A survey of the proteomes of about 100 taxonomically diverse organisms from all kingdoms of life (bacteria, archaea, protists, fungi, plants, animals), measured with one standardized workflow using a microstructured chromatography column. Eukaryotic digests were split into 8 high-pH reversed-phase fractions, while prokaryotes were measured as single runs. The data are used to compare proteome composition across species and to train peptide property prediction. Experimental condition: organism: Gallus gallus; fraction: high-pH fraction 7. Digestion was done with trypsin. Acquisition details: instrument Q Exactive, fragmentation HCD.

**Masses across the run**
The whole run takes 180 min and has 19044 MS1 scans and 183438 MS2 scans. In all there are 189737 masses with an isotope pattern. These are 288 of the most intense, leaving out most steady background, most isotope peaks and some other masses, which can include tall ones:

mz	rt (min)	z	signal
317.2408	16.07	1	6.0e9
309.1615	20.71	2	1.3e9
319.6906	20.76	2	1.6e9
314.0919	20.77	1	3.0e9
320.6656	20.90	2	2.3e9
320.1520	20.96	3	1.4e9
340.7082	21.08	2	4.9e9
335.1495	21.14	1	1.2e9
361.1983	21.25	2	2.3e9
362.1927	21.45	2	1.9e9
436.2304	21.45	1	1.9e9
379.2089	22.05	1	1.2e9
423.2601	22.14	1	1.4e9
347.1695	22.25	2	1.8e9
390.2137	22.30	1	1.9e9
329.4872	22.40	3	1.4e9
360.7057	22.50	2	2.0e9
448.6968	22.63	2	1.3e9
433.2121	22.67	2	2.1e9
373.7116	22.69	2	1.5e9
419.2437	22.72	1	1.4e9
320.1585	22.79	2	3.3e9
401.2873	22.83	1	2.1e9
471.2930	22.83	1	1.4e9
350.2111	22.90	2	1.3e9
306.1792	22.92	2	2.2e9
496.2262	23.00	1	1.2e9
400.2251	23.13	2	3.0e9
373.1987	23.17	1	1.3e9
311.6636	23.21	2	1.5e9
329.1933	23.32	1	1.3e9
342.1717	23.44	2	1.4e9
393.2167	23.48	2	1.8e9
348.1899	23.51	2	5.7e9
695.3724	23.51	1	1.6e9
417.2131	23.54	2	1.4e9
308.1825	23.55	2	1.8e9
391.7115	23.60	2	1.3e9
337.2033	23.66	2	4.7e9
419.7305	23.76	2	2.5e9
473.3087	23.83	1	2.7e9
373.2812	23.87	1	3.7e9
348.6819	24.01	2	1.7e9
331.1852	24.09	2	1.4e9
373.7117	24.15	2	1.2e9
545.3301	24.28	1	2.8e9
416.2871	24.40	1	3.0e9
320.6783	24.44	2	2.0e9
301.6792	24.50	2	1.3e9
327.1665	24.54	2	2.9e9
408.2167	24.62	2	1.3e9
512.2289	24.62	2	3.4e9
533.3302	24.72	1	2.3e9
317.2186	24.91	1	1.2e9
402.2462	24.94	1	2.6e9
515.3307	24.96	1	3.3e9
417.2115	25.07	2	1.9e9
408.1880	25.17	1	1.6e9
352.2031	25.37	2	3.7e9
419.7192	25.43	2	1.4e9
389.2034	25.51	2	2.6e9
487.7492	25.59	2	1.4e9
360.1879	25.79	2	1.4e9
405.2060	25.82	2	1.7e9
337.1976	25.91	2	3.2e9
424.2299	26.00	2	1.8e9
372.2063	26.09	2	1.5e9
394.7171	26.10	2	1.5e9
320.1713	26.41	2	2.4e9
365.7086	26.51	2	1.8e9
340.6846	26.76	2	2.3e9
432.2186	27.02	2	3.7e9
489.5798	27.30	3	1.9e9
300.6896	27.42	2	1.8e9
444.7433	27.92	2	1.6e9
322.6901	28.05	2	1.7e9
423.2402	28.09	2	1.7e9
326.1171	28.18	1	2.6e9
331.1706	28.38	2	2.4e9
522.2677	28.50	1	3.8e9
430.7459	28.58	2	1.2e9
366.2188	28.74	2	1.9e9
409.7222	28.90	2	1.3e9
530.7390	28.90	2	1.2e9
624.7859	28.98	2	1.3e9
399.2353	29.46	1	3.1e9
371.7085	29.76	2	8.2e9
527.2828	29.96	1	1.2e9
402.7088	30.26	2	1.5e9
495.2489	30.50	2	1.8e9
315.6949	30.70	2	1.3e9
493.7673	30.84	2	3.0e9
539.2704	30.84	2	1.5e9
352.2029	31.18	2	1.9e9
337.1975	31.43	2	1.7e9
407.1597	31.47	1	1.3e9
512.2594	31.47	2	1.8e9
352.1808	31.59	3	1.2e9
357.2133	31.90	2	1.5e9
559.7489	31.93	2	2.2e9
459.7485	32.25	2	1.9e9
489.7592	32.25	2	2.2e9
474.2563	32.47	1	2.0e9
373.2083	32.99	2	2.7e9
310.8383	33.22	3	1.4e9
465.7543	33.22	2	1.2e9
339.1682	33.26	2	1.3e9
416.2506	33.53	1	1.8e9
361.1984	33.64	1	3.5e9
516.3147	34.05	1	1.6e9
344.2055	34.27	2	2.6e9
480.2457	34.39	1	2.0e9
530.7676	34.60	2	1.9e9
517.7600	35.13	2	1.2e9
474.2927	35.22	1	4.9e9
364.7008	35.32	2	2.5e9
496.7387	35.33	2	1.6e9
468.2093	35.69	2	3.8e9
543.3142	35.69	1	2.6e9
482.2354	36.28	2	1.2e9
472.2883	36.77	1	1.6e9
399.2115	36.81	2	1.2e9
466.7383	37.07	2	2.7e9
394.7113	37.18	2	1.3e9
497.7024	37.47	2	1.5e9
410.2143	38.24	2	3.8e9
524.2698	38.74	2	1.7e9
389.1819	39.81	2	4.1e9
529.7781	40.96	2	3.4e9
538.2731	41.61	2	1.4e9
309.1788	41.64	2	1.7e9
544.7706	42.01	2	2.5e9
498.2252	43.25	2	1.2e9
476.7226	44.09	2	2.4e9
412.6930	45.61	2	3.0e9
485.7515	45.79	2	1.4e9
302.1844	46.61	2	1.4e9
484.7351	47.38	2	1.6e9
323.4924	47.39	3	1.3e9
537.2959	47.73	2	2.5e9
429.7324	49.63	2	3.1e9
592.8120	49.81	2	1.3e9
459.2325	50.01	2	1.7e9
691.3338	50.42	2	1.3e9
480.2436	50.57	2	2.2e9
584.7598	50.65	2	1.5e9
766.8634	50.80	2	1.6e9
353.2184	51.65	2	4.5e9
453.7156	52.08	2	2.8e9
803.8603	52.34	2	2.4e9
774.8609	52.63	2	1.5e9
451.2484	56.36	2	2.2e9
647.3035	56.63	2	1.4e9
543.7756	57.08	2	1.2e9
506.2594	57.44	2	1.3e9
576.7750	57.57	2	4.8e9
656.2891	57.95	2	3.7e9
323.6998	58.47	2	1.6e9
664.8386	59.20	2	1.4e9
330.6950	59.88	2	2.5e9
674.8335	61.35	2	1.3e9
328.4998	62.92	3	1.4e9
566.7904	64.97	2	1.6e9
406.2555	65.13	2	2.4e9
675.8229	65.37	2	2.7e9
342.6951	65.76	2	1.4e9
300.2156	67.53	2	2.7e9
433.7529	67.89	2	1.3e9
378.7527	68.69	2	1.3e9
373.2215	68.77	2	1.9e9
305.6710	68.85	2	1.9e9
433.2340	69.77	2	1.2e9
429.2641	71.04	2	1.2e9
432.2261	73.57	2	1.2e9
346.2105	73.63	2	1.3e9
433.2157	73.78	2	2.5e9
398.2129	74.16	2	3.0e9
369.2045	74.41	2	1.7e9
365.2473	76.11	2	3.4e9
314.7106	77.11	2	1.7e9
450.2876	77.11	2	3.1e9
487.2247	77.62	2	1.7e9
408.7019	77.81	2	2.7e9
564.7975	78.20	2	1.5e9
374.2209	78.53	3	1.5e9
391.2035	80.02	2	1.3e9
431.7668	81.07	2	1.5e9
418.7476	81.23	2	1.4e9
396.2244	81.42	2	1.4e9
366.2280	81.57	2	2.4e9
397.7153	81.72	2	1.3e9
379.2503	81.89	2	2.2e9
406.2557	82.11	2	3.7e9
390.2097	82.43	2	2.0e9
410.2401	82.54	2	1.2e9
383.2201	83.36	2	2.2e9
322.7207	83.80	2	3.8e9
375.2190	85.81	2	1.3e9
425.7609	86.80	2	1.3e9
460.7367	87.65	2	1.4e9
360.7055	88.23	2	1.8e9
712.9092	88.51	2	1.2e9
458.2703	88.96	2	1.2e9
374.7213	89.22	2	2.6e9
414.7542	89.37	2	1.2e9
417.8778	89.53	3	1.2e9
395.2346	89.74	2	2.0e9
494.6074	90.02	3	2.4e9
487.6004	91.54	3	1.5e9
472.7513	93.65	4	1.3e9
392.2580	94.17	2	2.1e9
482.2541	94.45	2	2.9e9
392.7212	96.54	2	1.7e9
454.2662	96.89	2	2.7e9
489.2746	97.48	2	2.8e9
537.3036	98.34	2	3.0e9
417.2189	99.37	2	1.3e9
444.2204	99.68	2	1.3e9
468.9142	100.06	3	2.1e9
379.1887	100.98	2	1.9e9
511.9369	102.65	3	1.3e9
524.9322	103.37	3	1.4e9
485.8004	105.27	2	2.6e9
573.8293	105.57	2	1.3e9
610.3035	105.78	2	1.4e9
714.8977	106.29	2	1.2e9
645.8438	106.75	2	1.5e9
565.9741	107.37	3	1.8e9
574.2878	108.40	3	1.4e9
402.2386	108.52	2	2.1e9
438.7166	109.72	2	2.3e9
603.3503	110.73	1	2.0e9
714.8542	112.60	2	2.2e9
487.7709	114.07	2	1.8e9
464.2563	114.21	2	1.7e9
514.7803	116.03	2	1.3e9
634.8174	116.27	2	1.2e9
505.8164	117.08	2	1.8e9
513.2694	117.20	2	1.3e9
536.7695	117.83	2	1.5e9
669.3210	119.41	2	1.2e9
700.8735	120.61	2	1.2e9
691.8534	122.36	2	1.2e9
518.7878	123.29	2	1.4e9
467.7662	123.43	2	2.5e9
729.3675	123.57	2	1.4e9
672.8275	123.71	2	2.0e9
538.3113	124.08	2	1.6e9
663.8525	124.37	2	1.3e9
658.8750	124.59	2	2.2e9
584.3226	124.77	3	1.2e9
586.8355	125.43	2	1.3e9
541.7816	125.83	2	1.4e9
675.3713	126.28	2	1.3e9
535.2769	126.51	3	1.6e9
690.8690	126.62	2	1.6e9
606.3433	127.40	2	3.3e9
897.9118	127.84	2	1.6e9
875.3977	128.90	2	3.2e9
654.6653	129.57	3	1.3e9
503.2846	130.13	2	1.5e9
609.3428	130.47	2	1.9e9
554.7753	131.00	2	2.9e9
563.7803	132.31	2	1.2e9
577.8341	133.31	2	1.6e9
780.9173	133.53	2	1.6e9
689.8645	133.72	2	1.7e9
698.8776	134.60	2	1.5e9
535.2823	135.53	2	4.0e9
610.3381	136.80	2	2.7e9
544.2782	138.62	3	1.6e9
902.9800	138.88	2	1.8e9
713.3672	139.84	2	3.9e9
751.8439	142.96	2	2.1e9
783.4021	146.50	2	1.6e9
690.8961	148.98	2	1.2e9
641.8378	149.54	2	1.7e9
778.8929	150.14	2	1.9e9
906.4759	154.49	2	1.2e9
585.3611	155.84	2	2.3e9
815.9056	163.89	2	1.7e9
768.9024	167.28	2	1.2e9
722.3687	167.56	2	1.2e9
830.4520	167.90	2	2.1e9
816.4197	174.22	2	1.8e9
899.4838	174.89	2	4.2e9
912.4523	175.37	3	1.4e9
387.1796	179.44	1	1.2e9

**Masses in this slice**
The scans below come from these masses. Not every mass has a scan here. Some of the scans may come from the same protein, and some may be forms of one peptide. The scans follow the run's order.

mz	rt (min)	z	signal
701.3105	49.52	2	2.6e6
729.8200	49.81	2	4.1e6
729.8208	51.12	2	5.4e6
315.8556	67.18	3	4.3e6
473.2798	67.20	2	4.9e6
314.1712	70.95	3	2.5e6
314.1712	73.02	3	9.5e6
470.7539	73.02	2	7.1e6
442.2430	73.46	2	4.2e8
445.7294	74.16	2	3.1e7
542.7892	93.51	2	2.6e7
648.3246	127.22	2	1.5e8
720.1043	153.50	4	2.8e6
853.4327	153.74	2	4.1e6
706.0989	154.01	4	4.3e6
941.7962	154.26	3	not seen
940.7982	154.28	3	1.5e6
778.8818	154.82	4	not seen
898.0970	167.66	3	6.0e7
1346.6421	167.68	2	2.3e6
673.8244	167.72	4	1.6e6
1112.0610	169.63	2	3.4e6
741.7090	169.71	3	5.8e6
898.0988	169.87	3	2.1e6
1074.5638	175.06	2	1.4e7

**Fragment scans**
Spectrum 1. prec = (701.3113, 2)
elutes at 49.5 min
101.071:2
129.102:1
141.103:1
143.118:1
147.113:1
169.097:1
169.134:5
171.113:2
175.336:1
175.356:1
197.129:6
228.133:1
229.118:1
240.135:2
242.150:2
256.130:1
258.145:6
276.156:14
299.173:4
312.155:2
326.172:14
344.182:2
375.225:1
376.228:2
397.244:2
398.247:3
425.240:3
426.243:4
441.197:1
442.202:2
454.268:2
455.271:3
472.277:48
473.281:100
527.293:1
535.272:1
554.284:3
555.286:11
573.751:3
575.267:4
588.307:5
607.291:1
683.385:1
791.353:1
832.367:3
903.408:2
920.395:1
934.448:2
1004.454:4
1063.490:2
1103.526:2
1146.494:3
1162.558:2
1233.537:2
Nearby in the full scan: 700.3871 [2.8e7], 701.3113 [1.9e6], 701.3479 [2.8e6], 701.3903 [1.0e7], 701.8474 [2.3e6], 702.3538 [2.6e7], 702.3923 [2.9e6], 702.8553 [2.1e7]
Annotation: 791.35: y7; 920.40: y8; 1146.49: y10; 573.75: y10²⁺; 1233.54: y11; 169.10: b2; 256.13: b3; 141.10: a2; 228.13: a3
Peptide: APSPEEAAEESER
Probability: 90%
Competing matches: -
Source protein: Asparagine synthetase [glutamine-hydrolyzing] (ASNS, Q5ZJU3)

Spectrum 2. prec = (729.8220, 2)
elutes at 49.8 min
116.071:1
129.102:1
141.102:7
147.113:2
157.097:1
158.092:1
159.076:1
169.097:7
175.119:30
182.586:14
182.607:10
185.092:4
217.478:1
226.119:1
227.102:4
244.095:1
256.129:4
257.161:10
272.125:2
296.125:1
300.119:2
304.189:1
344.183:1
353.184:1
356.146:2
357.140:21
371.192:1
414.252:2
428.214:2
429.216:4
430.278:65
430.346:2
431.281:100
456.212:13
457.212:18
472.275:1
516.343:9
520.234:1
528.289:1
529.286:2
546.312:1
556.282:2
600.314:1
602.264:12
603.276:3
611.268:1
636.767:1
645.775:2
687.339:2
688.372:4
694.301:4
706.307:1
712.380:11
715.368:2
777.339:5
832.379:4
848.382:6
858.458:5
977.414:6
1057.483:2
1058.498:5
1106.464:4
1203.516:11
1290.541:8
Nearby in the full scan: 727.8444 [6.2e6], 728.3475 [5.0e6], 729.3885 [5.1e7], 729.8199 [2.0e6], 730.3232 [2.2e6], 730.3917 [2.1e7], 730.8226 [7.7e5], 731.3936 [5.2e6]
Compared with scan 1, this peptide measures about 57.02 Da heavier. Recurring here: scan 1's b2 and b3. Moved by the same mass, divided by the ion's charge: scan 1's y7 to 848.38, y8 to 977.41, y10 to 1203.52, y10²⁺ to 602.26, y11 to 1290.54.
Annotation: 175.12: y1; 520.23: y4; 706.31: y5; 777.34: y6; 848.38: y7; 977.41: y8; 1106.46: y9; 1203.52: y10; 602.26: y10²⁺; 1290.54: y11; 645.78: y11²⁺; 694.30: y12²⁺; 169.10: b2; 256.13: b3; 353.18: b4; 611.27: b6; 158.09: y1-NH3; 636.77: y11-H2O²⁺; 141.10: a2; 272.13: int. EAA; 356.15: int. PEE
Peptide: APSPEEAAE(cam)ESER
Probability: 65%
Competing matches: -
Source protein: Asparagine synthetase [glutamine-hydrolyzing] (ASNS, Q5ZJU3), if the peptide is right

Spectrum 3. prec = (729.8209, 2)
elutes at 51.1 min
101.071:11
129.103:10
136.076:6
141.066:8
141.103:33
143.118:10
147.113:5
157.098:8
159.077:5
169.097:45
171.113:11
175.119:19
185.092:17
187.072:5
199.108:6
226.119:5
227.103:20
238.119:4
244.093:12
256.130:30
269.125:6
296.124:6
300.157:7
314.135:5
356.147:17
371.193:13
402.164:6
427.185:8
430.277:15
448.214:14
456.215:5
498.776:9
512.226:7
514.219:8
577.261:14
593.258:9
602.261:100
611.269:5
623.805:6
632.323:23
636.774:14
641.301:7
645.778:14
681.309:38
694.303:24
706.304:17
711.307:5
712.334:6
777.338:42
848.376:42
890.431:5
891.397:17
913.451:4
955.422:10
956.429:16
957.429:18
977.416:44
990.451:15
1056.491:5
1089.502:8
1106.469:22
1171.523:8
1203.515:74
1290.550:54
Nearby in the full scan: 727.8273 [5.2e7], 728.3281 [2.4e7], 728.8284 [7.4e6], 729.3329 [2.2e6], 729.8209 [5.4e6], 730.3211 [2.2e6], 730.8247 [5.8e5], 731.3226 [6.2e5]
Relative to scan 1, the neutral mass is about 57.02 Da heavier. Recurring here: scan 1's b2 and b3. Shifted by that mass, divided by the ion's charge: scan 1's y7 to 848.38, y8 to 977.42, y10 to 1203.52, y10²⁺ to 602.26, y11 to 1290.55.
Annotation: 175.12: y1; 448.21: y3; 577.26: y4; 706.30: y5; 777.34: y6; 848.38: y7; 977.42: y8; 1106.47: y9; 1203.52: y10; 602.26: y10²⁺; 1290.55: y11; 645.78: y11²⁺; 694.30: y12²⁺; 169.10: b2; 256.13: b3; 611.27: b6; 636.77: y11-H2O²⁺; 238.12: b3-H2O; 593.26: b6-H2O; 141.10: a2; 157.10: int. PS-CO; 185.09: int. PS; 199.11: int. PE-CO; 227.10: int. PE; 296.12: int. SPE-H2O; 314.14: int. SPE; 356.15: int. PEE; 427.19: int. PEEA
Peptide: APSPEEAAEESE(cam)R
Probability: 70%
Competing matches: -
Source protein: Asparagine synthetase [glutamine-hydrolyzing] (ASNS, Q5ZJU3), if the peptide is right

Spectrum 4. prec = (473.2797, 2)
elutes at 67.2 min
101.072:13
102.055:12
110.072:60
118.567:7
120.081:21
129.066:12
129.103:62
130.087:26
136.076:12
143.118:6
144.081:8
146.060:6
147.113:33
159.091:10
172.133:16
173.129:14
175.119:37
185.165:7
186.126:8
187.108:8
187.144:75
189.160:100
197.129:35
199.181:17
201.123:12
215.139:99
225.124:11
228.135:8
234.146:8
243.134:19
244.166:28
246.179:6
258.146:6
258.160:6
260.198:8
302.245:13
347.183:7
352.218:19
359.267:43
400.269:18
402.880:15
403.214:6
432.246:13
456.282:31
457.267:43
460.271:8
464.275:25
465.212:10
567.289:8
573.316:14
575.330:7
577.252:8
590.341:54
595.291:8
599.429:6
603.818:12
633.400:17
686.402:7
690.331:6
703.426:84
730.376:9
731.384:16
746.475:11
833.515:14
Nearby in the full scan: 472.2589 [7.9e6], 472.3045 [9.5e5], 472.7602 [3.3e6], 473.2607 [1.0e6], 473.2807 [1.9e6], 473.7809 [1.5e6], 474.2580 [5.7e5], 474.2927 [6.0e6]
Annotation: 147.11: y1; 244.17: y2; 400.27: y3; 590.34: y4; 703.43: y5; 352.22: y5²⁺; 243.13: b2; 129.10: y1-H2O; 130.09: y1-NH3; 573.32: y4-NH3; 686.40: y5-NH3; 225.12: b2-H2O; 102.06: a1; 215.14: a2; 464.28: prec-H2O²⁺; 460.27: int. LW(kyn)R; 159.09: W immonium
Peptide: EILW(kyn)RPK
Probability: 90%
Competing matches: -
Source protein: Asparagine synthetase [glutamine-hydrolyzing] (ASNS, Q5ZJU3)

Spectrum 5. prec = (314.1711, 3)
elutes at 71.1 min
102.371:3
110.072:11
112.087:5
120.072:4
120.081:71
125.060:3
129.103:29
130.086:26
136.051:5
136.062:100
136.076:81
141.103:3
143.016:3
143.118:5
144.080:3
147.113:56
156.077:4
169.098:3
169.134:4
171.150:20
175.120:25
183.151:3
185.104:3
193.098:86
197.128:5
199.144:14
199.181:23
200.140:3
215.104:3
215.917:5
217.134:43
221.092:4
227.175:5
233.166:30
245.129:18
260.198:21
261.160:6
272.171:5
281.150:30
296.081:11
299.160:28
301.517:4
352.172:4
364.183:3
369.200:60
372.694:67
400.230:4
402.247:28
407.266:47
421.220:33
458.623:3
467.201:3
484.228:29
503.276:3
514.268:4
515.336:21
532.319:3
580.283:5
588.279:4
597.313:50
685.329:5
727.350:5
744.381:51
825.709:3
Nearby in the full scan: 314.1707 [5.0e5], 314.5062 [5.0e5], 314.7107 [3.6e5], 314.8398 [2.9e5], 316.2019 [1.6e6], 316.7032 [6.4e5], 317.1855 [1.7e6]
Annotation: 175.12: y1; 369.20: y2; 185.10: y2²⁺; 484.23: y3; 597.31: y4; 299.16: y4²⁺; 744.38: y5; 372.69: y5²⁺; 421.22: y6²⁺; 281.15: y6³⁺; 197.13: b2; 352.17: y2-NH3; 467.20: y3-NH3; 580.28: y4-NH3; 727.35: y5-NH3; 364.18: y5-NH3²⁺; 169.13: a2; 110.07: H immonium; 112.09: R-NH3 immonium; 120.08: F immonium
Peptide: VPFLDH(cam)R
Probability: 90%
Competing matches: -
Source protein: Asparagine synthetase [glutamine-hydrolyzing] (ASNS, Q5ZJU3)

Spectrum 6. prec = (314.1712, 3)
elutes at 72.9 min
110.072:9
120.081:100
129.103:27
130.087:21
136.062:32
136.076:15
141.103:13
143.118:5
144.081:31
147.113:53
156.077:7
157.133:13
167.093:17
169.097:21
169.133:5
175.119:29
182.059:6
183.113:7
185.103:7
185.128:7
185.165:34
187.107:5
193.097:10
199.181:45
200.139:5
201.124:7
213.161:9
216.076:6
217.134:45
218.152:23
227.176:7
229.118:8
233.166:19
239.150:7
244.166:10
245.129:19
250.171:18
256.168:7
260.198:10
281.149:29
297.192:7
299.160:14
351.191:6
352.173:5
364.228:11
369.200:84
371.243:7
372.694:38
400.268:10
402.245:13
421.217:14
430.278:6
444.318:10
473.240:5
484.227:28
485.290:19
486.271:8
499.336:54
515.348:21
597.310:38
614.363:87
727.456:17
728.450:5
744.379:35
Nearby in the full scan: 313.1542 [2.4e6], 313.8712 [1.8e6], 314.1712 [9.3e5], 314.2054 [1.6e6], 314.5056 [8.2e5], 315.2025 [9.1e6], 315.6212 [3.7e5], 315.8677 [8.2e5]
Same precursor as scan 5, but 2 min later. Shared peaks include that scan's y2²⁺, y3, y4, y4²⁺, y5, y5²⁺, y6²⁺ and y6³⁺.
Annotation: 175.12: y1; 369.20: y2; 185.10: y2²⁺; 484.23: y3; 597.31: y4; 299.16: y4²⁺; 744.38: y5; 372.69: y5²⁺; 421.22: y6²⁺; 281.15: y6³⁺; 351.19: y2-H2O; 352.17: y2-NH3; 169.13: a2; 473.24: int. PFLD; 110.07: H immonium; 120.08: F immonium
Peptide: VPFLDH(cam)R
Probability: 90%
Competing matches: -
Source protein: Asparagine synthetase [glutamine-hydrolyzing] (ASNS, Q5ZJU3)

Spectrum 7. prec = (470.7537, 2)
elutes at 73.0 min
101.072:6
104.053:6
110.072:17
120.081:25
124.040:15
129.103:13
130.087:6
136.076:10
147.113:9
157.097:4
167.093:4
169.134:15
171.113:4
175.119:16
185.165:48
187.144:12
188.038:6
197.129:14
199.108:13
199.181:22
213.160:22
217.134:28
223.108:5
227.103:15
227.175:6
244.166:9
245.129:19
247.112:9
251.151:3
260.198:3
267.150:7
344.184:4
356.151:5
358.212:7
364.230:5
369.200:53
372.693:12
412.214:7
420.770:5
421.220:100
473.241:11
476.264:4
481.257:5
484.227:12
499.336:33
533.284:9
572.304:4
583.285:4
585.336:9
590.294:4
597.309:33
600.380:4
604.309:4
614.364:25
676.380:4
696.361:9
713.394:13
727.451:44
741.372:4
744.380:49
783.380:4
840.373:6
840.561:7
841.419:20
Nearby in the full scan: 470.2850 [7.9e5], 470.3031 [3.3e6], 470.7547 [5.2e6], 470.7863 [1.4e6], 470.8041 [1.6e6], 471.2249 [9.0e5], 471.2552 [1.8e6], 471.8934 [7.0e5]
Same neutral mass as scan 6, at another charge and at about the same time. Shared peaks include that scan's y1, y2, y3, y4, y5, y5²⁺ and y6²⁺.
Annotation: 175.12: y1; 369.20: y2; 484.23: y3; 597.31: y4; 744.38: y5; 372.69: y5²⁺; 421.22: y6²⁺; 197.13: b2; 572.30: b5; 412.21: y6-H2O²⁺; 169.13: a2; 217.13: int. PF-CO; 245.13: int. PF; 358.21: int. PFL; 473.24: int. PFLD; 110.07: H immonium; 120.08: F immonium
Peptide: VPFLDH(cam)R
Probability: 90%
Competing matches: -
Source protein: Asparagine synthetase [glutamine-hydrolyzing] (ASNS, Q5ZJU3)

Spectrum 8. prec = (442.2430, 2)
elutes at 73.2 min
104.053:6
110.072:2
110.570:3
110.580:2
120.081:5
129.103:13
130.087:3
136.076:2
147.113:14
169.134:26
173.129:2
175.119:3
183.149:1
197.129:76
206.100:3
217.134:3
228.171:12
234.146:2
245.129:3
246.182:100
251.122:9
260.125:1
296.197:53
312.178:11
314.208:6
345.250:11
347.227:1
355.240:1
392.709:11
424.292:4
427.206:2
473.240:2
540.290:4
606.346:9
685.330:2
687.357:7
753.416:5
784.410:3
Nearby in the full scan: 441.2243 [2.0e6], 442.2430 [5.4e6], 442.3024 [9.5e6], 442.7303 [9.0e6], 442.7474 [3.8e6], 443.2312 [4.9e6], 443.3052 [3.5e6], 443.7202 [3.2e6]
Relative to scan 5, this peptide measures about 57.02 Da lighter. Recurring here: that scan's b2 and y1. Shifted by that mass, divided by the ion's charge: scan 5's y2 to 312.18, y3 to 427.21, y4 to 540.29, y5 to 687.36, y6²⁺ to 392.71.
Annotation: 175.12: y1; 312.18: y2; 427.21: y3; 540.29: y4; 687.36: y5; 784.41: y6; 392.71: y6²⁺; 197.13: b2; 169.13: a2; 473.24: int. PFLD; 110.07: H immonium; 120.08: F immonium
Peptide: VPFLDHR
Probability: 99%
Competing matches: -
Source protein: Asparagine synthetase [glutamine-hydrolyzing] (ASNS, Q5ZJU3)

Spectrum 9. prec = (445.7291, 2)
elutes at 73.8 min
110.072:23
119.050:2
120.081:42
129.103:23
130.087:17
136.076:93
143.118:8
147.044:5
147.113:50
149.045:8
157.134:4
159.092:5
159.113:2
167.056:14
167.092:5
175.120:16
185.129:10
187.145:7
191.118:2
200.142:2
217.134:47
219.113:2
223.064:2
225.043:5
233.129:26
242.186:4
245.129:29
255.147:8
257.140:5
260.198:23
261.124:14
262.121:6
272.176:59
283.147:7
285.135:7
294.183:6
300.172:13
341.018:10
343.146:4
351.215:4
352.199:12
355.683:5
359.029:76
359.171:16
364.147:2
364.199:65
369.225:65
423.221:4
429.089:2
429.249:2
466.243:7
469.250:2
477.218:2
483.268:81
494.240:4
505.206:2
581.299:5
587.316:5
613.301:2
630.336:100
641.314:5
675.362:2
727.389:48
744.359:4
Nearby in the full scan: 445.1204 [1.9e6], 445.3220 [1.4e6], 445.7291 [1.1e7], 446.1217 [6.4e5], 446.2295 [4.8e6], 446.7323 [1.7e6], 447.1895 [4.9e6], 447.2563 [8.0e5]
Annotation: 175.12: y1; 272.18: y2; 369.23: y3; 483.27: y4; 630.34: y5; 727.39: y6; 364.20: y6²⁺; 261.12: b2; 255.15: y2-NH3; 351.22: y3-H2O; 352.20: y3-NH3; 466.24: y4-NH3; 355.68: y6-NH3²⁺; 505.21: b4-NH3; 233.13: a2; 217.13: int. PF-CO; 245.13: int. PF; 262.12: int. FN; 359.17: int. PFN; 120.08: F immonium; 136.08: Y immonium
Peptide: YPFNPPR
Probability: 99%
Competing matches: -
Source protein: Asparagine synthetase [glutamine-hydrolyzing] (ASNS, Q5ZJU3)

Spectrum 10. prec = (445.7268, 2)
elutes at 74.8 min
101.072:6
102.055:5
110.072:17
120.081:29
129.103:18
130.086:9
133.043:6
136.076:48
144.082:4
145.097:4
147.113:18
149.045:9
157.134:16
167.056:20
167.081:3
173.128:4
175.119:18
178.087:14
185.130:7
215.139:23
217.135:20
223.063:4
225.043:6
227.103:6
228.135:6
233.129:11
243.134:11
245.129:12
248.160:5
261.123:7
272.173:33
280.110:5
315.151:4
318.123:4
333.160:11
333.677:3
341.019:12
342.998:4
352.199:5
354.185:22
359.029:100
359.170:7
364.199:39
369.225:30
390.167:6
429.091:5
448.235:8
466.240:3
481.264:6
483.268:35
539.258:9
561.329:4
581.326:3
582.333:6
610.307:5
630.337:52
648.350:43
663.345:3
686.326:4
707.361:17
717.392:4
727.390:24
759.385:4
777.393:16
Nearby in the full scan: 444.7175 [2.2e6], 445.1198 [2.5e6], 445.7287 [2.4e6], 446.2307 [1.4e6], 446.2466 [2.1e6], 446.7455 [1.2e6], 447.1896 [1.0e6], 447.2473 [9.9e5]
Same precursor as scan 9. Recurring here: that scan's b2, y1, y2, y3, y4, y5, y6 and y6²⁺.
Annotation: 175.12: y1; 272.17: y2; 369.23: y3; 483.27: y4; 630.34: y5; 727.39: y6; 364.20: y6²⁺; 261.12: b2; 352.20: y3-NH3; 466.24: y4-NH3; 233.13: a2; 359.17: int. PFN; 120.08: F immonium; 136.08: Y immonium
Peptide: YPFNPPR
Probability: 90%
Competing matches: -
Source protein: Asparagine synthetase [glutamine-hydrolyzing] (ASNS, Q5ZJU3)

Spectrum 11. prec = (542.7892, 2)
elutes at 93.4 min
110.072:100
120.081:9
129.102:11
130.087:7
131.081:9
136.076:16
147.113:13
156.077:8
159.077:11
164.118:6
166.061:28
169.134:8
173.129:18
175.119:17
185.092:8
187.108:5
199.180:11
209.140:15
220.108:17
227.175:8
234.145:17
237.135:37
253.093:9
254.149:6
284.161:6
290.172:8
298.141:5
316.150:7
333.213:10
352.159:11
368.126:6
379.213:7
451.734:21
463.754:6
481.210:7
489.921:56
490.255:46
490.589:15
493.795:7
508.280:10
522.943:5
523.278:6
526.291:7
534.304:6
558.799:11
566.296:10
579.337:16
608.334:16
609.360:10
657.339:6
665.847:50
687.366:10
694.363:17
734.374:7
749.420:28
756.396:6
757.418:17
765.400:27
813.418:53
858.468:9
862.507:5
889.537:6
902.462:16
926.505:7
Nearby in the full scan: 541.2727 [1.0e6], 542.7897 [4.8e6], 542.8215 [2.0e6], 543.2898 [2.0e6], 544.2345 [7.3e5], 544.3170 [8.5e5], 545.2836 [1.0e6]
Annotation: 147.11: y1; 234.15: y2; 333.21: y3; 609.36: y5; 756.40: y6; 813.42: y7; 926.51: y8; 463.75: y8²⁺; 159.08: b2; 129.10: y1-H2O; 130.09: y1-NH3; 749.42: y7-CH4SO; 862.51: y8-CH4SO; 254.15: b3-H2O; 131.08: a2; 136.08: Y immonium
Peptide: ASIGM(ox)YLVSK
Probability: 99%
Competing matches: -
Source protein: Asparagine synthetase [glutamine-hydrolyzing] (ASNS, Q5ZJU3)

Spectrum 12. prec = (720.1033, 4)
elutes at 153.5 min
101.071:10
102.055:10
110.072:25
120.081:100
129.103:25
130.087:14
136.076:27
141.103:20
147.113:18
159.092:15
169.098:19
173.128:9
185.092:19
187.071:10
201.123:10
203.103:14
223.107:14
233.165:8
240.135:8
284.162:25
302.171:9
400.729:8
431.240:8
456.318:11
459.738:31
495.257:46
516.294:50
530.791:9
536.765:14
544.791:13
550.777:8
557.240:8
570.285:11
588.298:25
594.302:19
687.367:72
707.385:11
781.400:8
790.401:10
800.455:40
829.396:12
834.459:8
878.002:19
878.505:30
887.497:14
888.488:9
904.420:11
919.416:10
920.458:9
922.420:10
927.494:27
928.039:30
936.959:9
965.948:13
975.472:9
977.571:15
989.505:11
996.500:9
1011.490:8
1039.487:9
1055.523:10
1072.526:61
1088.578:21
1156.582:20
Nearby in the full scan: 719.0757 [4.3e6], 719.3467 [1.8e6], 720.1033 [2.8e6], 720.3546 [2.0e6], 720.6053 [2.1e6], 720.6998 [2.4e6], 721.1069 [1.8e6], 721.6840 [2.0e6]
Annotation: 147.11: y1; 431.24: y3; 594.30: y4; 707.39: y5; 1055.52: y8; 1156.58: y9; 829.40: y14²⁺; 922.42: y16²⁺; 965.95: y17²⁺; 1039.49: y18²⁺; 588.30: b5; 687.37: b6; 800.46: b7; 400.73: b7²⁺; 129.10: y1-H2O; 130.09: y1-NH3; 570.29: b5-H2O; 101.07: Q immonium; 102.06: E immonium; 110.07: H immonium; 120.08: F immonium; 136.08: Y immonium
Peptide: K(cam)TDSVVIFSGEGSDELTQGYIYFHK
Probability: 55%
Competing matches: KTD(cam)SVVIFSGEGSDELTQGYIYFHK (10%); (cam)-KTDSVVIFSGEGSDELTQGYIYFHK (5%)
The peaks do not settle the modification site.
Source protein: Asparagine synthetase [glutamine-hydrolyzing] (ASNS, Q5ZJU3), if the peptide is right

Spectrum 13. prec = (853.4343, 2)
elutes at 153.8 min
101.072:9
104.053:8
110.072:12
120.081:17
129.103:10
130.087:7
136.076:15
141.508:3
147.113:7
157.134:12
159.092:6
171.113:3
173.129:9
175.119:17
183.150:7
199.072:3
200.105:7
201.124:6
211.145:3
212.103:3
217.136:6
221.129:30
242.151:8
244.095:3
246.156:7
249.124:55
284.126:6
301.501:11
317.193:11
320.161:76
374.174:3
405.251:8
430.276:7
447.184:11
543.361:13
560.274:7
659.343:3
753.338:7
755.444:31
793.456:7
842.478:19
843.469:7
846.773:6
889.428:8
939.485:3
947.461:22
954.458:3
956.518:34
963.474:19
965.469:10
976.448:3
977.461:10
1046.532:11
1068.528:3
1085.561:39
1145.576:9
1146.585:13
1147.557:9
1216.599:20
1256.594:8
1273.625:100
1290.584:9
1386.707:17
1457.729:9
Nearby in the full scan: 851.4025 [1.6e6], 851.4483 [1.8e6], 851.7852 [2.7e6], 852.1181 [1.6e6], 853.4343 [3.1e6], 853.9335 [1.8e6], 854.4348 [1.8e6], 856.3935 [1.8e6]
Annotation: 175.12: y1; 246.16: y2; 317.19: y3; 430.28: y4; 543.36: y5; 755.44: y7; 842.48: y8; 956.52: y9; 1085.56: y10; 1216.60: y11; 1273.63: y12; 1386.71: y13; 249.12: b2; 320.16: b3; 939.49: y9-NH3; 1068.53: y10-NH3; 1256.59: y12-NH3; 221.13: a2; 171.11: int. IG; 242.15: int. AIG; 244.10: int. EN; 104.05: M immonium; 120.08: F immonium
Peptide: TFAIGMENSPDLLAAR
Probability: 99%
Competing matches: -
Source protein: Asparagine synthetase [glutamine-hydrolyzing] (ASNS, Q5ZJU3)

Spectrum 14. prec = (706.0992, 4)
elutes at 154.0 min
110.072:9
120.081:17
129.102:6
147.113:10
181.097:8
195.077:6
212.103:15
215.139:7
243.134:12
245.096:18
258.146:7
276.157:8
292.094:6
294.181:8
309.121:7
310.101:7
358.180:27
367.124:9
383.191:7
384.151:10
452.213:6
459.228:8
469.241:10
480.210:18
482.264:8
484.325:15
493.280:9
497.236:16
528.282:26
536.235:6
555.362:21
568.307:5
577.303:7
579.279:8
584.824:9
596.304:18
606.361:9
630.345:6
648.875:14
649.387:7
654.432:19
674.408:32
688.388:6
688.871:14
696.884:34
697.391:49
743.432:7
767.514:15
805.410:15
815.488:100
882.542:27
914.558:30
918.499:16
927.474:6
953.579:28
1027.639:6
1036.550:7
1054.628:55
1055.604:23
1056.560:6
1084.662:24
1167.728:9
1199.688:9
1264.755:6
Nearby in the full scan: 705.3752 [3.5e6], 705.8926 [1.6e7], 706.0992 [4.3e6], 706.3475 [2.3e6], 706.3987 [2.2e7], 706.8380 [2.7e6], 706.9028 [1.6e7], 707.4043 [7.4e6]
Annotation: 147.11: y1; 927.47: y7; 630.35: b6; 743.43: b7; 129.10: y1-H2O; 110.07: H immonium; 120.08: F immonium
Peptide: KTDSVVIFSGEGSDELTQGYIYFHK as its M+1 isotope
Probability: 35%
Competing matches: -
Source protein: Asparagine synthetase [glutamine-hydrolyzing] (ASNS, Q5ZJU3), if the peptide is right

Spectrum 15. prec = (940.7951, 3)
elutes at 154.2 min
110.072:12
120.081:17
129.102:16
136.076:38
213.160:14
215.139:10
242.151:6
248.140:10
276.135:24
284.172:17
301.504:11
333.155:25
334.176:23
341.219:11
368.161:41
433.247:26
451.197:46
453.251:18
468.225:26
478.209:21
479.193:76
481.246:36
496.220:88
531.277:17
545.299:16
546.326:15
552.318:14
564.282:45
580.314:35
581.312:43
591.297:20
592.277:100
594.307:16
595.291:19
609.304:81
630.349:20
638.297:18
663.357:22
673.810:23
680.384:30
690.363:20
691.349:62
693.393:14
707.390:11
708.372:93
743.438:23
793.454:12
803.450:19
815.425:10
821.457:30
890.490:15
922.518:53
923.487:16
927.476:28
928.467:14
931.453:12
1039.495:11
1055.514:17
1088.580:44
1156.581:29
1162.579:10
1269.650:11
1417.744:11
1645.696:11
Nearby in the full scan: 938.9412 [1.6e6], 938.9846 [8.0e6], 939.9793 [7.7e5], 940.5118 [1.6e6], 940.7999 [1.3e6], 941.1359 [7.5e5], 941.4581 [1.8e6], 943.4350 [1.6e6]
Annotation: 284.17: y2; 594.31: y4; 707.39: y5; 927.48: y7; 1055.51: y8; 1156.58: y9; 1269.65: y10; 1039.50: y18²⁺; 531.28: b5; 630.35: b6; 743.44: b7; 890.49: b8; 129.10: y1-H2O; 690.36: y5-NH3; 691.35: y11-NH3²⁺; 334.18: int. GYI; 110.07: H immonium; 120.08: F immonium; 136.08: Y immonium
Peptide: KTDSVVIFSGEGSDELTQGYIYFHK
Probability: 90%
Competing matches: -
Source protein: Asparagine synthetase [glutamine-hydrolyzing] (ASNS, Q5ZJU3)

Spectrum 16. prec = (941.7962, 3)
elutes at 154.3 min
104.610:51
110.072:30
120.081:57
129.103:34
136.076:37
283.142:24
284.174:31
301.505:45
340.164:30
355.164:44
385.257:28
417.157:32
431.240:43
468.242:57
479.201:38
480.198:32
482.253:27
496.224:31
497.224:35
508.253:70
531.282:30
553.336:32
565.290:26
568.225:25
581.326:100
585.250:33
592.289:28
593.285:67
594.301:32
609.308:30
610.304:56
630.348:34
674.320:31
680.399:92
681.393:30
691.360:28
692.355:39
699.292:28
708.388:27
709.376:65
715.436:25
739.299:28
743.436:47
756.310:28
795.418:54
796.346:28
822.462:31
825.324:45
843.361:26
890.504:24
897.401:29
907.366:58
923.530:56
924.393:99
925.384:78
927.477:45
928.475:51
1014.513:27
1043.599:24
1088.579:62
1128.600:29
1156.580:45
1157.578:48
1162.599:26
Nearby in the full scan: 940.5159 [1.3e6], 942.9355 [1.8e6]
Annotation: 284.17: y2; 431.24: y3; 594.30: y4; 927.48: y7; 1156.58: y9; 531.28: b5; 630.35: b6; 743.44: b7; 890.50: b8; 129.10: y1-H2O; 715.44: a7; 110.07: H immonium; 120.08: F immonium; 136.08: Y immonium; 928.48: y7 iso1; 1157.58: y9 iso1
Peptide: KTDSVVIFSGEGSDELTQGYIYFHK as its M+3 isotope
Probability: 85%
Competing matches: -
Source protein: Asparagine synthetase [glutamine-hydrolyzing] (ASNS, Q5ZJU3)

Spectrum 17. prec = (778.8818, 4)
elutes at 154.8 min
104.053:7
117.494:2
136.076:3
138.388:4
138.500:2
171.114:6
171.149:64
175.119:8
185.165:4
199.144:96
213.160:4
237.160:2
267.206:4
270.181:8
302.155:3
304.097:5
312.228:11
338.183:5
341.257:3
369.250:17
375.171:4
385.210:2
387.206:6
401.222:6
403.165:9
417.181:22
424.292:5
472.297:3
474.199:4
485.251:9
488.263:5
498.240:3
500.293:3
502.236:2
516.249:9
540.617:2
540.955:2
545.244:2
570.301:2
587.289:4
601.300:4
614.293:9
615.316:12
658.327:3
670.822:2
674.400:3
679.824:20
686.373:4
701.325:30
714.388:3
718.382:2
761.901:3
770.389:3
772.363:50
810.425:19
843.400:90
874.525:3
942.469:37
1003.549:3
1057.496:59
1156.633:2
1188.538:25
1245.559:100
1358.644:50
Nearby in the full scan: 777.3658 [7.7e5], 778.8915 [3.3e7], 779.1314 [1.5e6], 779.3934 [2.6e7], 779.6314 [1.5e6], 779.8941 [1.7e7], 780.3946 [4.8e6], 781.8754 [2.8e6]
Annotation: 175.12: y1; 674.40: y5; 874.53: y7; 1003.55: y8; 718.38: y12²⁺; 761.90: y13²⁺; 810.43: y14²⁺; 540.62: y14³⁺; 540.96: y14³⁺ iso1
Peptide: DEPLHAAC(cam)DTVGNLPSGFDLETVK(cam)SNIR
Probability: 35%
Competing matches: -
Source protein: Asparagine synthetase [glutamine-hydrolyzing] (ASNS, Q5ZJU3), if the peptide is right

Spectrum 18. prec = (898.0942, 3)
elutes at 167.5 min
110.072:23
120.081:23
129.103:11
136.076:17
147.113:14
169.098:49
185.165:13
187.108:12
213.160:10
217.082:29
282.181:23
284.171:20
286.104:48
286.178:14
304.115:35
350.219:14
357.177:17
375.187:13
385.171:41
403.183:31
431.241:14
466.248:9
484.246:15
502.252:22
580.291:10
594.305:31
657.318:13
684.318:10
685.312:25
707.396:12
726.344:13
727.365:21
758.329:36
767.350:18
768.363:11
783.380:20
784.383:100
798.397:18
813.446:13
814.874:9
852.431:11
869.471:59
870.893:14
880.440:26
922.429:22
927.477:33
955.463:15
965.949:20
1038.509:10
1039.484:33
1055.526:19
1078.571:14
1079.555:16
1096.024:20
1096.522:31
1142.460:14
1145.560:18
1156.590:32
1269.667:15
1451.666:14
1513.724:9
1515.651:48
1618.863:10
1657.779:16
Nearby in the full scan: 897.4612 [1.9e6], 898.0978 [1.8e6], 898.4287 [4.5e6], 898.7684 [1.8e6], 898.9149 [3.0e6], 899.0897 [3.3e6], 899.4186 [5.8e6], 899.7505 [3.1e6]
Compared with scan 15, the neutral mass is about 128.10 Da lighter. Shared peaks include that scan's y2, y4, y5, y7, y8, y9, y10 and y18²⁺. Shifted by that mass: that scan's b5 to 403.18 (b4 here), b6 to 502.25 (b5 here).
Annotation: 147.11: y1; 284.17: y2; 431.24: y3; 594.31: y4; 707.40: y5; 927.48: y7; 1055.53: y8; 1156.59: y9; 1269.67: y10; 1513.72: y12; 1657.78: y14; 922.43: y16²⁺; 965.95: y17²⁺; 1039.48: y18²⁺; 1096.02: y19²⁺; 1145.56: y20²⁺; 217.08: b2; 304.12: b3; 403.18: b4; 502.25: b5; 129.10: y1-H2O; 1038.51: y8-NH3; 286.10: b3-H2O; 385.17: b4-H2O; 484.25: b5-H2O; 375.19: a4; 169.10: int. SV-H2O; 185.17: int. VI-CO; 187.11: int. SV; 213.16: int. VI; 286.18: int. SVV; 110.07: H immonium; 120.08: F immonium; 136.08: Y immonium; 1096.52: y19²⁺ iso1
Peptide: TDSVVIFSGEGSDELTQGYIYFHK
Probability: 99%
Competing matches: -
Source protein: Asparagine synthetase [glutamine-hydrolyzing] (ASNS, Q5ZJU3)

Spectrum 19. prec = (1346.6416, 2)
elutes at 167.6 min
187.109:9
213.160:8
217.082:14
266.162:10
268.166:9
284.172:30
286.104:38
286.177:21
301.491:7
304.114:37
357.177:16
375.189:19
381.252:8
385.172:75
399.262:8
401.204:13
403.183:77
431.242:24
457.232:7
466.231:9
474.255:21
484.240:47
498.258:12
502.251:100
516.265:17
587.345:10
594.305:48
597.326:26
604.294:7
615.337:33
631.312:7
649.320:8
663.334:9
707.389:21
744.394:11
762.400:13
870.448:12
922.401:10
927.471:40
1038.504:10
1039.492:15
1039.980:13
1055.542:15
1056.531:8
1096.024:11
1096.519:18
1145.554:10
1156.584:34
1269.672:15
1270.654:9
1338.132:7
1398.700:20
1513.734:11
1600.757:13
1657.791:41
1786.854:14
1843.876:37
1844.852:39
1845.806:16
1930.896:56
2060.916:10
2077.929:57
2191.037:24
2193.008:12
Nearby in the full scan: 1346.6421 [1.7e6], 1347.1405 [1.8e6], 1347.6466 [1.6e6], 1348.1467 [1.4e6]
The same neutral mass as scan 18, in a different charge state and at about the same time. Recurring here: scan 18's y8, y9, y10, y12, y14, y18²⁺, y19²⁺ and y20²⁺.
Annotation: 284.17: y2; 431.24: y3; 594.31: y4; 707.39: y5; 870.45: y6; 927.47: y7; 1055.54: y8; 1156.58: y9; 1269.67: y10; 1398.70: y11; 1513.73: y12; 1600.76: y13; 1657.79: y14; 1786.85: y15; 1843.88: y16; 1930.90: y17; 2077.93: y18; 1039.49: y18²⁺; 2191.04: y19; 1096.02: y19²⁺; 1145.55: y20²⁺; 217.08: b2; 304.11: b3; 403.18: b4; 502.25: b5; 615.34: b6; 762.40: b7; 266.16: y2-H2O; 1038.50: y8-NH3; 2060.92: y18-NH3; 286.10: b3-H2O; 385.17: b4-H2O; 484.24: b5-H2O; 597.33: b6-H2O; 744.39: b7-H2O; 375.19: a4; 474.26: a5; 587.35: a6; 1338.13: prec-NH3²⁺; 187.11: int. SV; 213.16: int. VI; 268.17: int. SVV-H2O; 286.18: int. SVV; 399.26: int. SVVI; 401.20: int. DSVV; 1096.52: y19²⁺ iso1
Peptide: TDSVVIFSGEGSDELTQGYIYFHK
Probability: 99%
Competing matches: -
Source protein: Asparagine synthetase [glutamine-hydrolyzing] (ASNS, Q5ZJU3)

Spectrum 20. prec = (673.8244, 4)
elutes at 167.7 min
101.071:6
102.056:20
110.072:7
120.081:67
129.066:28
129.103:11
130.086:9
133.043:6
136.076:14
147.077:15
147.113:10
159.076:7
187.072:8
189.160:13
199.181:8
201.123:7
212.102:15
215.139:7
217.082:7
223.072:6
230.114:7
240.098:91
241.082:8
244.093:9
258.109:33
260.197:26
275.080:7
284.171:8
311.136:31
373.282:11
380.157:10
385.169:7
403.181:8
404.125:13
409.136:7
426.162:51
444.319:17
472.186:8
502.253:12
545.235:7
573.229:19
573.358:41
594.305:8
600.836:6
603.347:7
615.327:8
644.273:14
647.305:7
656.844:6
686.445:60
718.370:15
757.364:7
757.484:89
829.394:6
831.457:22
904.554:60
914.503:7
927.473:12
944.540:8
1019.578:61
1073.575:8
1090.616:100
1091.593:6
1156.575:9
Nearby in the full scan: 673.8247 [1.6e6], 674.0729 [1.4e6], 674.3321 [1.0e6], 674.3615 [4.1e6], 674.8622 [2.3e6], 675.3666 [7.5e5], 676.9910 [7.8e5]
The same neutral mass as scan 19, in a different charge state and at about the same time. Shared peaks include that scan's b2, b4, b5, b6, y2, y4, y7 and y9.
Annotation: 147.11: y1; 284.17: y2; 594.31: y4; 927.47: y7; 1156.58: y9; 757.36: y12²⁺; 829.39: y14²⁺; 217.08: b2; 403.18: b4; 502.25: b5; 615.33: b6; 129.10: y1-H2O; 130.09: y1-NH3; 385.17: b4-H2O; 101.07: Q immonium; 102.06: E immonium; 110.07: H immonium; 120.08: F immonium; 136.08: Y immonium
Peptide: TDSVVIFSGEGSDELTQGYIYFHK
Probability: 90%
Competing matches: -
Source protein: Asparagine synthetase [glutamine-hydrolyzing] (ASNS, Q5ZJU3)

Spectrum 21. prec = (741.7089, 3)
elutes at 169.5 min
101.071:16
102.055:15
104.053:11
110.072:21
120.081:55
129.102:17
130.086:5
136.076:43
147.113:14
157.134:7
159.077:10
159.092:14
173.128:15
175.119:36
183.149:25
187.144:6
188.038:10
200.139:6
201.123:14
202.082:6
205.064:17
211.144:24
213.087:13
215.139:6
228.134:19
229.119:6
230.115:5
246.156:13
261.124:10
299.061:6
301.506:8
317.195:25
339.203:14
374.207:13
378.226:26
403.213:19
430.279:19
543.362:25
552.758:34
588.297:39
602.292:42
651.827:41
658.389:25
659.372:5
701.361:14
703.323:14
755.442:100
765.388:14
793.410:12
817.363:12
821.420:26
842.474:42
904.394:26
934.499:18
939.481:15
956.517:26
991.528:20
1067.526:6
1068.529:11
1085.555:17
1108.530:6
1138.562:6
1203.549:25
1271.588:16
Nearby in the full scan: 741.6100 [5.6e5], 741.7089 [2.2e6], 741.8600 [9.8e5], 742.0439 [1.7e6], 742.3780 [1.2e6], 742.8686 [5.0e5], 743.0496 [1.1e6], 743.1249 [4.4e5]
Against scan 13, this peptide measures about 517.25 Da heavier. The peaks in common include that scan's y2, y3, y4, y5, y7, y8, y9 and y10.
Annotation: 175.12: y1; 246.16: y2; 317.20: y3; 430.28: y4; 543.36: y5; 658.39: y6; 755.44: y7; 378.23: y7²⁺; 842.47: y8; 956.52: y9; 1085.56: y10; 261.12: b2; 374.21: b3; 821.42: b7; 934.50: b8; 991.53: b9; 1138.56: b10; 939.48: y9-NH3; 1068.53: y10-NH3; 183.15: int. PL-CO; 201.12: int. DL-CO; 202.08: int. NS; 205.06: int. GM(ox); 211.14: int. PL; 213.09: int. PD; 229.12: int. DL; 230.12: int. QT; 339.20: int. PLQ; 101.07: Q immonium; 102.06: E immonium; 104.05: M immonium; 120.08: F immonium; 136.08: Y immonium
Peptide: YPLQTFAIGM(ox)ENSPDLLAAR
Probability: 99%
Competing matches: -
Source protein: Asparagine synthetase [glutamine-hydrolyzing] (ASNS, Q5ZJU3)

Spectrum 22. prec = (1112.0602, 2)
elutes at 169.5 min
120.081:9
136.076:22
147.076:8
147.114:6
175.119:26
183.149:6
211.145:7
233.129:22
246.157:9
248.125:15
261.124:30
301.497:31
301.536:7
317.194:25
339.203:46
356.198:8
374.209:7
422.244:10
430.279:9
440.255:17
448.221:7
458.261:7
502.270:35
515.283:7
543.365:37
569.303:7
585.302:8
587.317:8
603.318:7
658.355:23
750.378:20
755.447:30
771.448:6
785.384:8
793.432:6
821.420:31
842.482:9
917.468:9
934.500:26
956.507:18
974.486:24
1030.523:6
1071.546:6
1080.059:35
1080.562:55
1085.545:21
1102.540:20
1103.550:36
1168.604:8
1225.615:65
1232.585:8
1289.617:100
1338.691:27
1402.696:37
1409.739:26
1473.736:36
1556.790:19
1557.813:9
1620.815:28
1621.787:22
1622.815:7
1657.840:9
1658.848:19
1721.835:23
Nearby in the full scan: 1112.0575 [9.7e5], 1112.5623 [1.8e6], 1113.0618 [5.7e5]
Same neutral mass as scan 21, in a different charge state and at about the same time. Shared peaks include scan 21's y2, y3, y4, y5, y7, y8, y9 and y10.
Annotation: 175.12: y1; 246.16: y2; 317.19: y3; 430.28: y4; 543.37: y5; 755.45: y7; 842.48: y8; 956.51: y9; 1085.55: y10; 1232.59: y11; 1289.62: y12; 1402.70: y13; 1473.74: y14; 1620.82: y15; 1721.84: y16; 1030.52: y19²⁺; 261.12: b2; 374.21: b3; 502.27: b4; 603.32: b5; 750.38: b6; 821.42: b7; 934.50: b8; 1168.60: y11-CH4SO; 1225.62: y12-CH4SO; 1409.74: y14-CH4SO; 356.20: b3-H2O; 585.30: b5-H2O; 917.47: b8-NH3; 974.49: b9-NH3; 233.13: a2; 1080.06: prec-CH4SO²⁺; 1103.55: prec-NH3²⁺; 183.15: int. PL-CO; 211.15: int. PL; 339.20: int. PLQ; 448.22: int. QTFA; 587.32: int. PLQTF; 658.36: int. PLQTFA; 120.08: F immonium; 136.08: Y immonium; 1080.56: prec-CH4SO²⁺ iso1
Peptide: YPLQTFAIGM(ox)ENSPDLLAAR
Probability: 99%
Competing matches: -
Source protein: Asparagine synthetase [glutamine-hydrolyzing] (ASNS, Q5ZJU3)

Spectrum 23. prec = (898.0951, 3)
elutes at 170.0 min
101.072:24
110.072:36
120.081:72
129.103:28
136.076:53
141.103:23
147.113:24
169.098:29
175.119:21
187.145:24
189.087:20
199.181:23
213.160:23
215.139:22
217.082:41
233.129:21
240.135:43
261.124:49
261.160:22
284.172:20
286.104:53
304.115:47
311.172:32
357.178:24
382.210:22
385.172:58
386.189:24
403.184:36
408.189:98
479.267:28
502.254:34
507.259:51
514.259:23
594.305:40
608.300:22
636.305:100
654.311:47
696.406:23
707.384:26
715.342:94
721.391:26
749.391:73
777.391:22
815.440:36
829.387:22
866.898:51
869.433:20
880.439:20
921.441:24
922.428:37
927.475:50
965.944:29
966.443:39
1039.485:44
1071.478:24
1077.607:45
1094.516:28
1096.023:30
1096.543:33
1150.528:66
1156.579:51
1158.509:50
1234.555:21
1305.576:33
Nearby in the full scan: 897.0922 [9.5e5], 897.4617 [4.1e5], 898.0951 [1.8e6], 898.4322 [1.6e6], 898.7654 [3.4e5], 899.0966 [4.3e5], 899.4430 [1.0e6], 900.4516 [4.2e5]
The same precursor as scan 18, but 3 min later. Recurring here: that scan's y4, y5, y7, y9, y16²⁺, y17²⁺, y18²⁺ and y19²⁺.
Annotation: 147.11: y1; 284.17: y2; 594.31: y4; 707.38: y5; 927.48: y7; 1156.58: y9; 922.43: y16²⁺; 965.94: y17²⁺; 1039.49: y18²⁺; 1096.02: y19²⁺; 217.08: b2; 304.12: b3; 403.18: b4; 502.25: b5; 129.10: y1-H2O; 286.10: b3-H2O; 385.17: b4-H2O; 189.09: a2; 101.07: Q immonium; 110.07: H immonium; 120.08: F immonium; 136.08: Y immonium; 966.44: y17²⁺ iso1
Peptide: TDSVVIFSGEGSDELTQGYIYFHK
Probability: 99%
Competing matches: -
Source protein: Asparagine synthetase [glutamine-hydrolyzing] (ASNS, Q5ZJU3)

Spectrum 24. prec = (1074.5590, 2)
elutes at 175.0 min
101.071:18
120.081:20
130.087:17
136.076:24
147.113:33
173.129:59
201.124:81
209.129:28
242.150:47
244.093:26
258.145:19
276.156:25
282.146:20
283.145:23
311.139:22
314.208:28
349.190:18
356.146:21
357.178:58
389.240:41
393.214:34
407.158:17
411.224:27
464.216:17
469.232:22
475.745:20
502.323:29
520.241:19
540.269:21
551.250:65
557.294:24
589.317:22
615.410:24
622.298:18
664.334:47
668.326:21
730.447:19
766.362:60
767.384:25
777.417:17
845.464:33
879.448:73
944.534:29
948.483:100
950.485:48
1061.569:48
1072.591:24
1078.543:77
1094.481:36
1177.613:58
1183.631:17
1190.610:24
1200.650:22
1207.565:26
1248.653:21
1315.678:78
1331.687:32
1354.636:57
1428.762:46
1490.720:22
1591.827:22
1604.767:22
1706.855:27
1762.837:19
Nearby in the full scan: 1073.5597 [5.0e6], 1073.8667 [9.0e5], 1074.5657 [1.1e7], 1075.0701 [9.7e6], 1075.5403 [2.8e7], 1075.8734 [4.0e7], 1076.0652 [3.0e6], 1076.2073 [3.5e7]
Annotation: 147.11: y1; 276.16: y2; 389.24: y3; 502.32: y4; 615.41: y5; 845.46: y7; 944.53: y8; 1072.59: y9; 1200.65: y10; 1315.68: y11; 1428.76: y12; 1591.83: y13; 1706.86: y14; 201.12: b2; 314.21: b3; 557.29: b5; 130.09: y1-NH3; 258.15: y2-H2O; 1183.63: y10-NH3; 540.27: b5-NH3; 173.13: a2; 357.18: int. LQD; 407.16: int. QDY; 520.24: int. LQDY; 101.07: Q immonium; 136.08: Y immonium
Peptide: SILQDYIDQQVDDLLLEK
Probability: 99%
Competing matches: -
Source protein: Asparagine synthetase [glutamine-hydrolyzing] (ASNS, Q5ZJU3)

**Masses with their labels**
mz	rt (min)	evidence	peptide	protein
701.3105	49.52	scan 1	APSPEEAAEESER	ASNS
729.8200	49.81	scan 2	APSPEEAAE(cam)ESER (uncertain)	ASNS, if the peptide is right
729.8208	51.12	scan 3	APSPEEAAEESE(cam)R (uncertain)	ASNS, if the peptide is right
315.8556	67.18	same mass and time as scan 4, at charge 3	EILW(kyn)RPK	ASNS
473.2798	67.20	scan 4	EILW(kyn)RPK	ASNS
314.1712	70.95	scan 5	VPFLDH(cam)R	ASNS
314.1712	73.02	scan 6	VPFLDH(cam)R	ASNS
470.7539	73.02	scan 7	VPFLDH(cam)R	ASNS
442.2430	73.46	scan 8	VPFLDHR	ASNS
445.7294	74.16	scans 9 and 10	YPFNPPR	ASNS
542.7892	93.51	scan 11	ASIGM(ox)YLVSK	ASNS
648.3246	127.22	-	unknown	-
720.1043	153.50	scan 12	K(cam)TDSVVIFSGEGSDELTQGYIYFHK (uncertain)	ASNS, if the peptide is right
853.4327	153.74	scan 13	TFAIGMENSPDLLAAR	ASNS
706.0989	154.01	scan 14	KTDSVVIFSGEGSDELTQGYIYFHK as its M+1 isotope (only a guess)	ASNS, if the peptide is right
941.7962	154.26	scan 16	KTDSVVIFSGEGSDELTQGYIYFHK as its M+3 isotope	ASNS
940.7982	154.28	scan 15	KTDSVVIFSGEGSDELTQGYIYFHK	ASNS
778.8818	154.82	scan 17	DEPLHAAC(cam)DTVGNLPSGFDLETVK(cam)SNIR (only a guess)	ASNS, if the peptide is right
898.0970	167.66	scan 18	TDSVVIFSGEGSDELTQGYIYFHK	ASNS
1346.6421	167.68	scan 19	TDSVVIFSGEGSDELTQGYIYFHK	ASNS
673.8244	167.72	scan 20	TDSVVIFSGEGSDELTQGYIYFHK	ASNS
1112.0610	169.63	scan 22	YPLQTFAIGM(ox)ENSPDLLAAR	ASNS
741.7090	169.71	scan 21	YPLQTFAIGM(ox)ENSPDLLAAR	ASNS
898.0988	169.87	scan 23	TDSVVIFSGEGSDELTQGYIYFHK	ASNS
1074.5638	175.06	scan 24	SILQDYIDQQVDDLLLEK	ASNS

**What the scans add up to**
- Scans 1, 4, 5, 6, 7, 8, 9, 10, 11, 13, 15, 16, 18, 19, 20, 21, 22, 23 and 24: 10 peptides of Asparagine synthetase [glutamine-hydrolyzing] (ASNS, Q5ZJU3). These scans cover residues 281-300, 341-350, 355-392, 418-424, 461-467, 483-500 and 505-511 of its 561 residues. Scans 2, 3, 12, 14 and 17 may belong here too.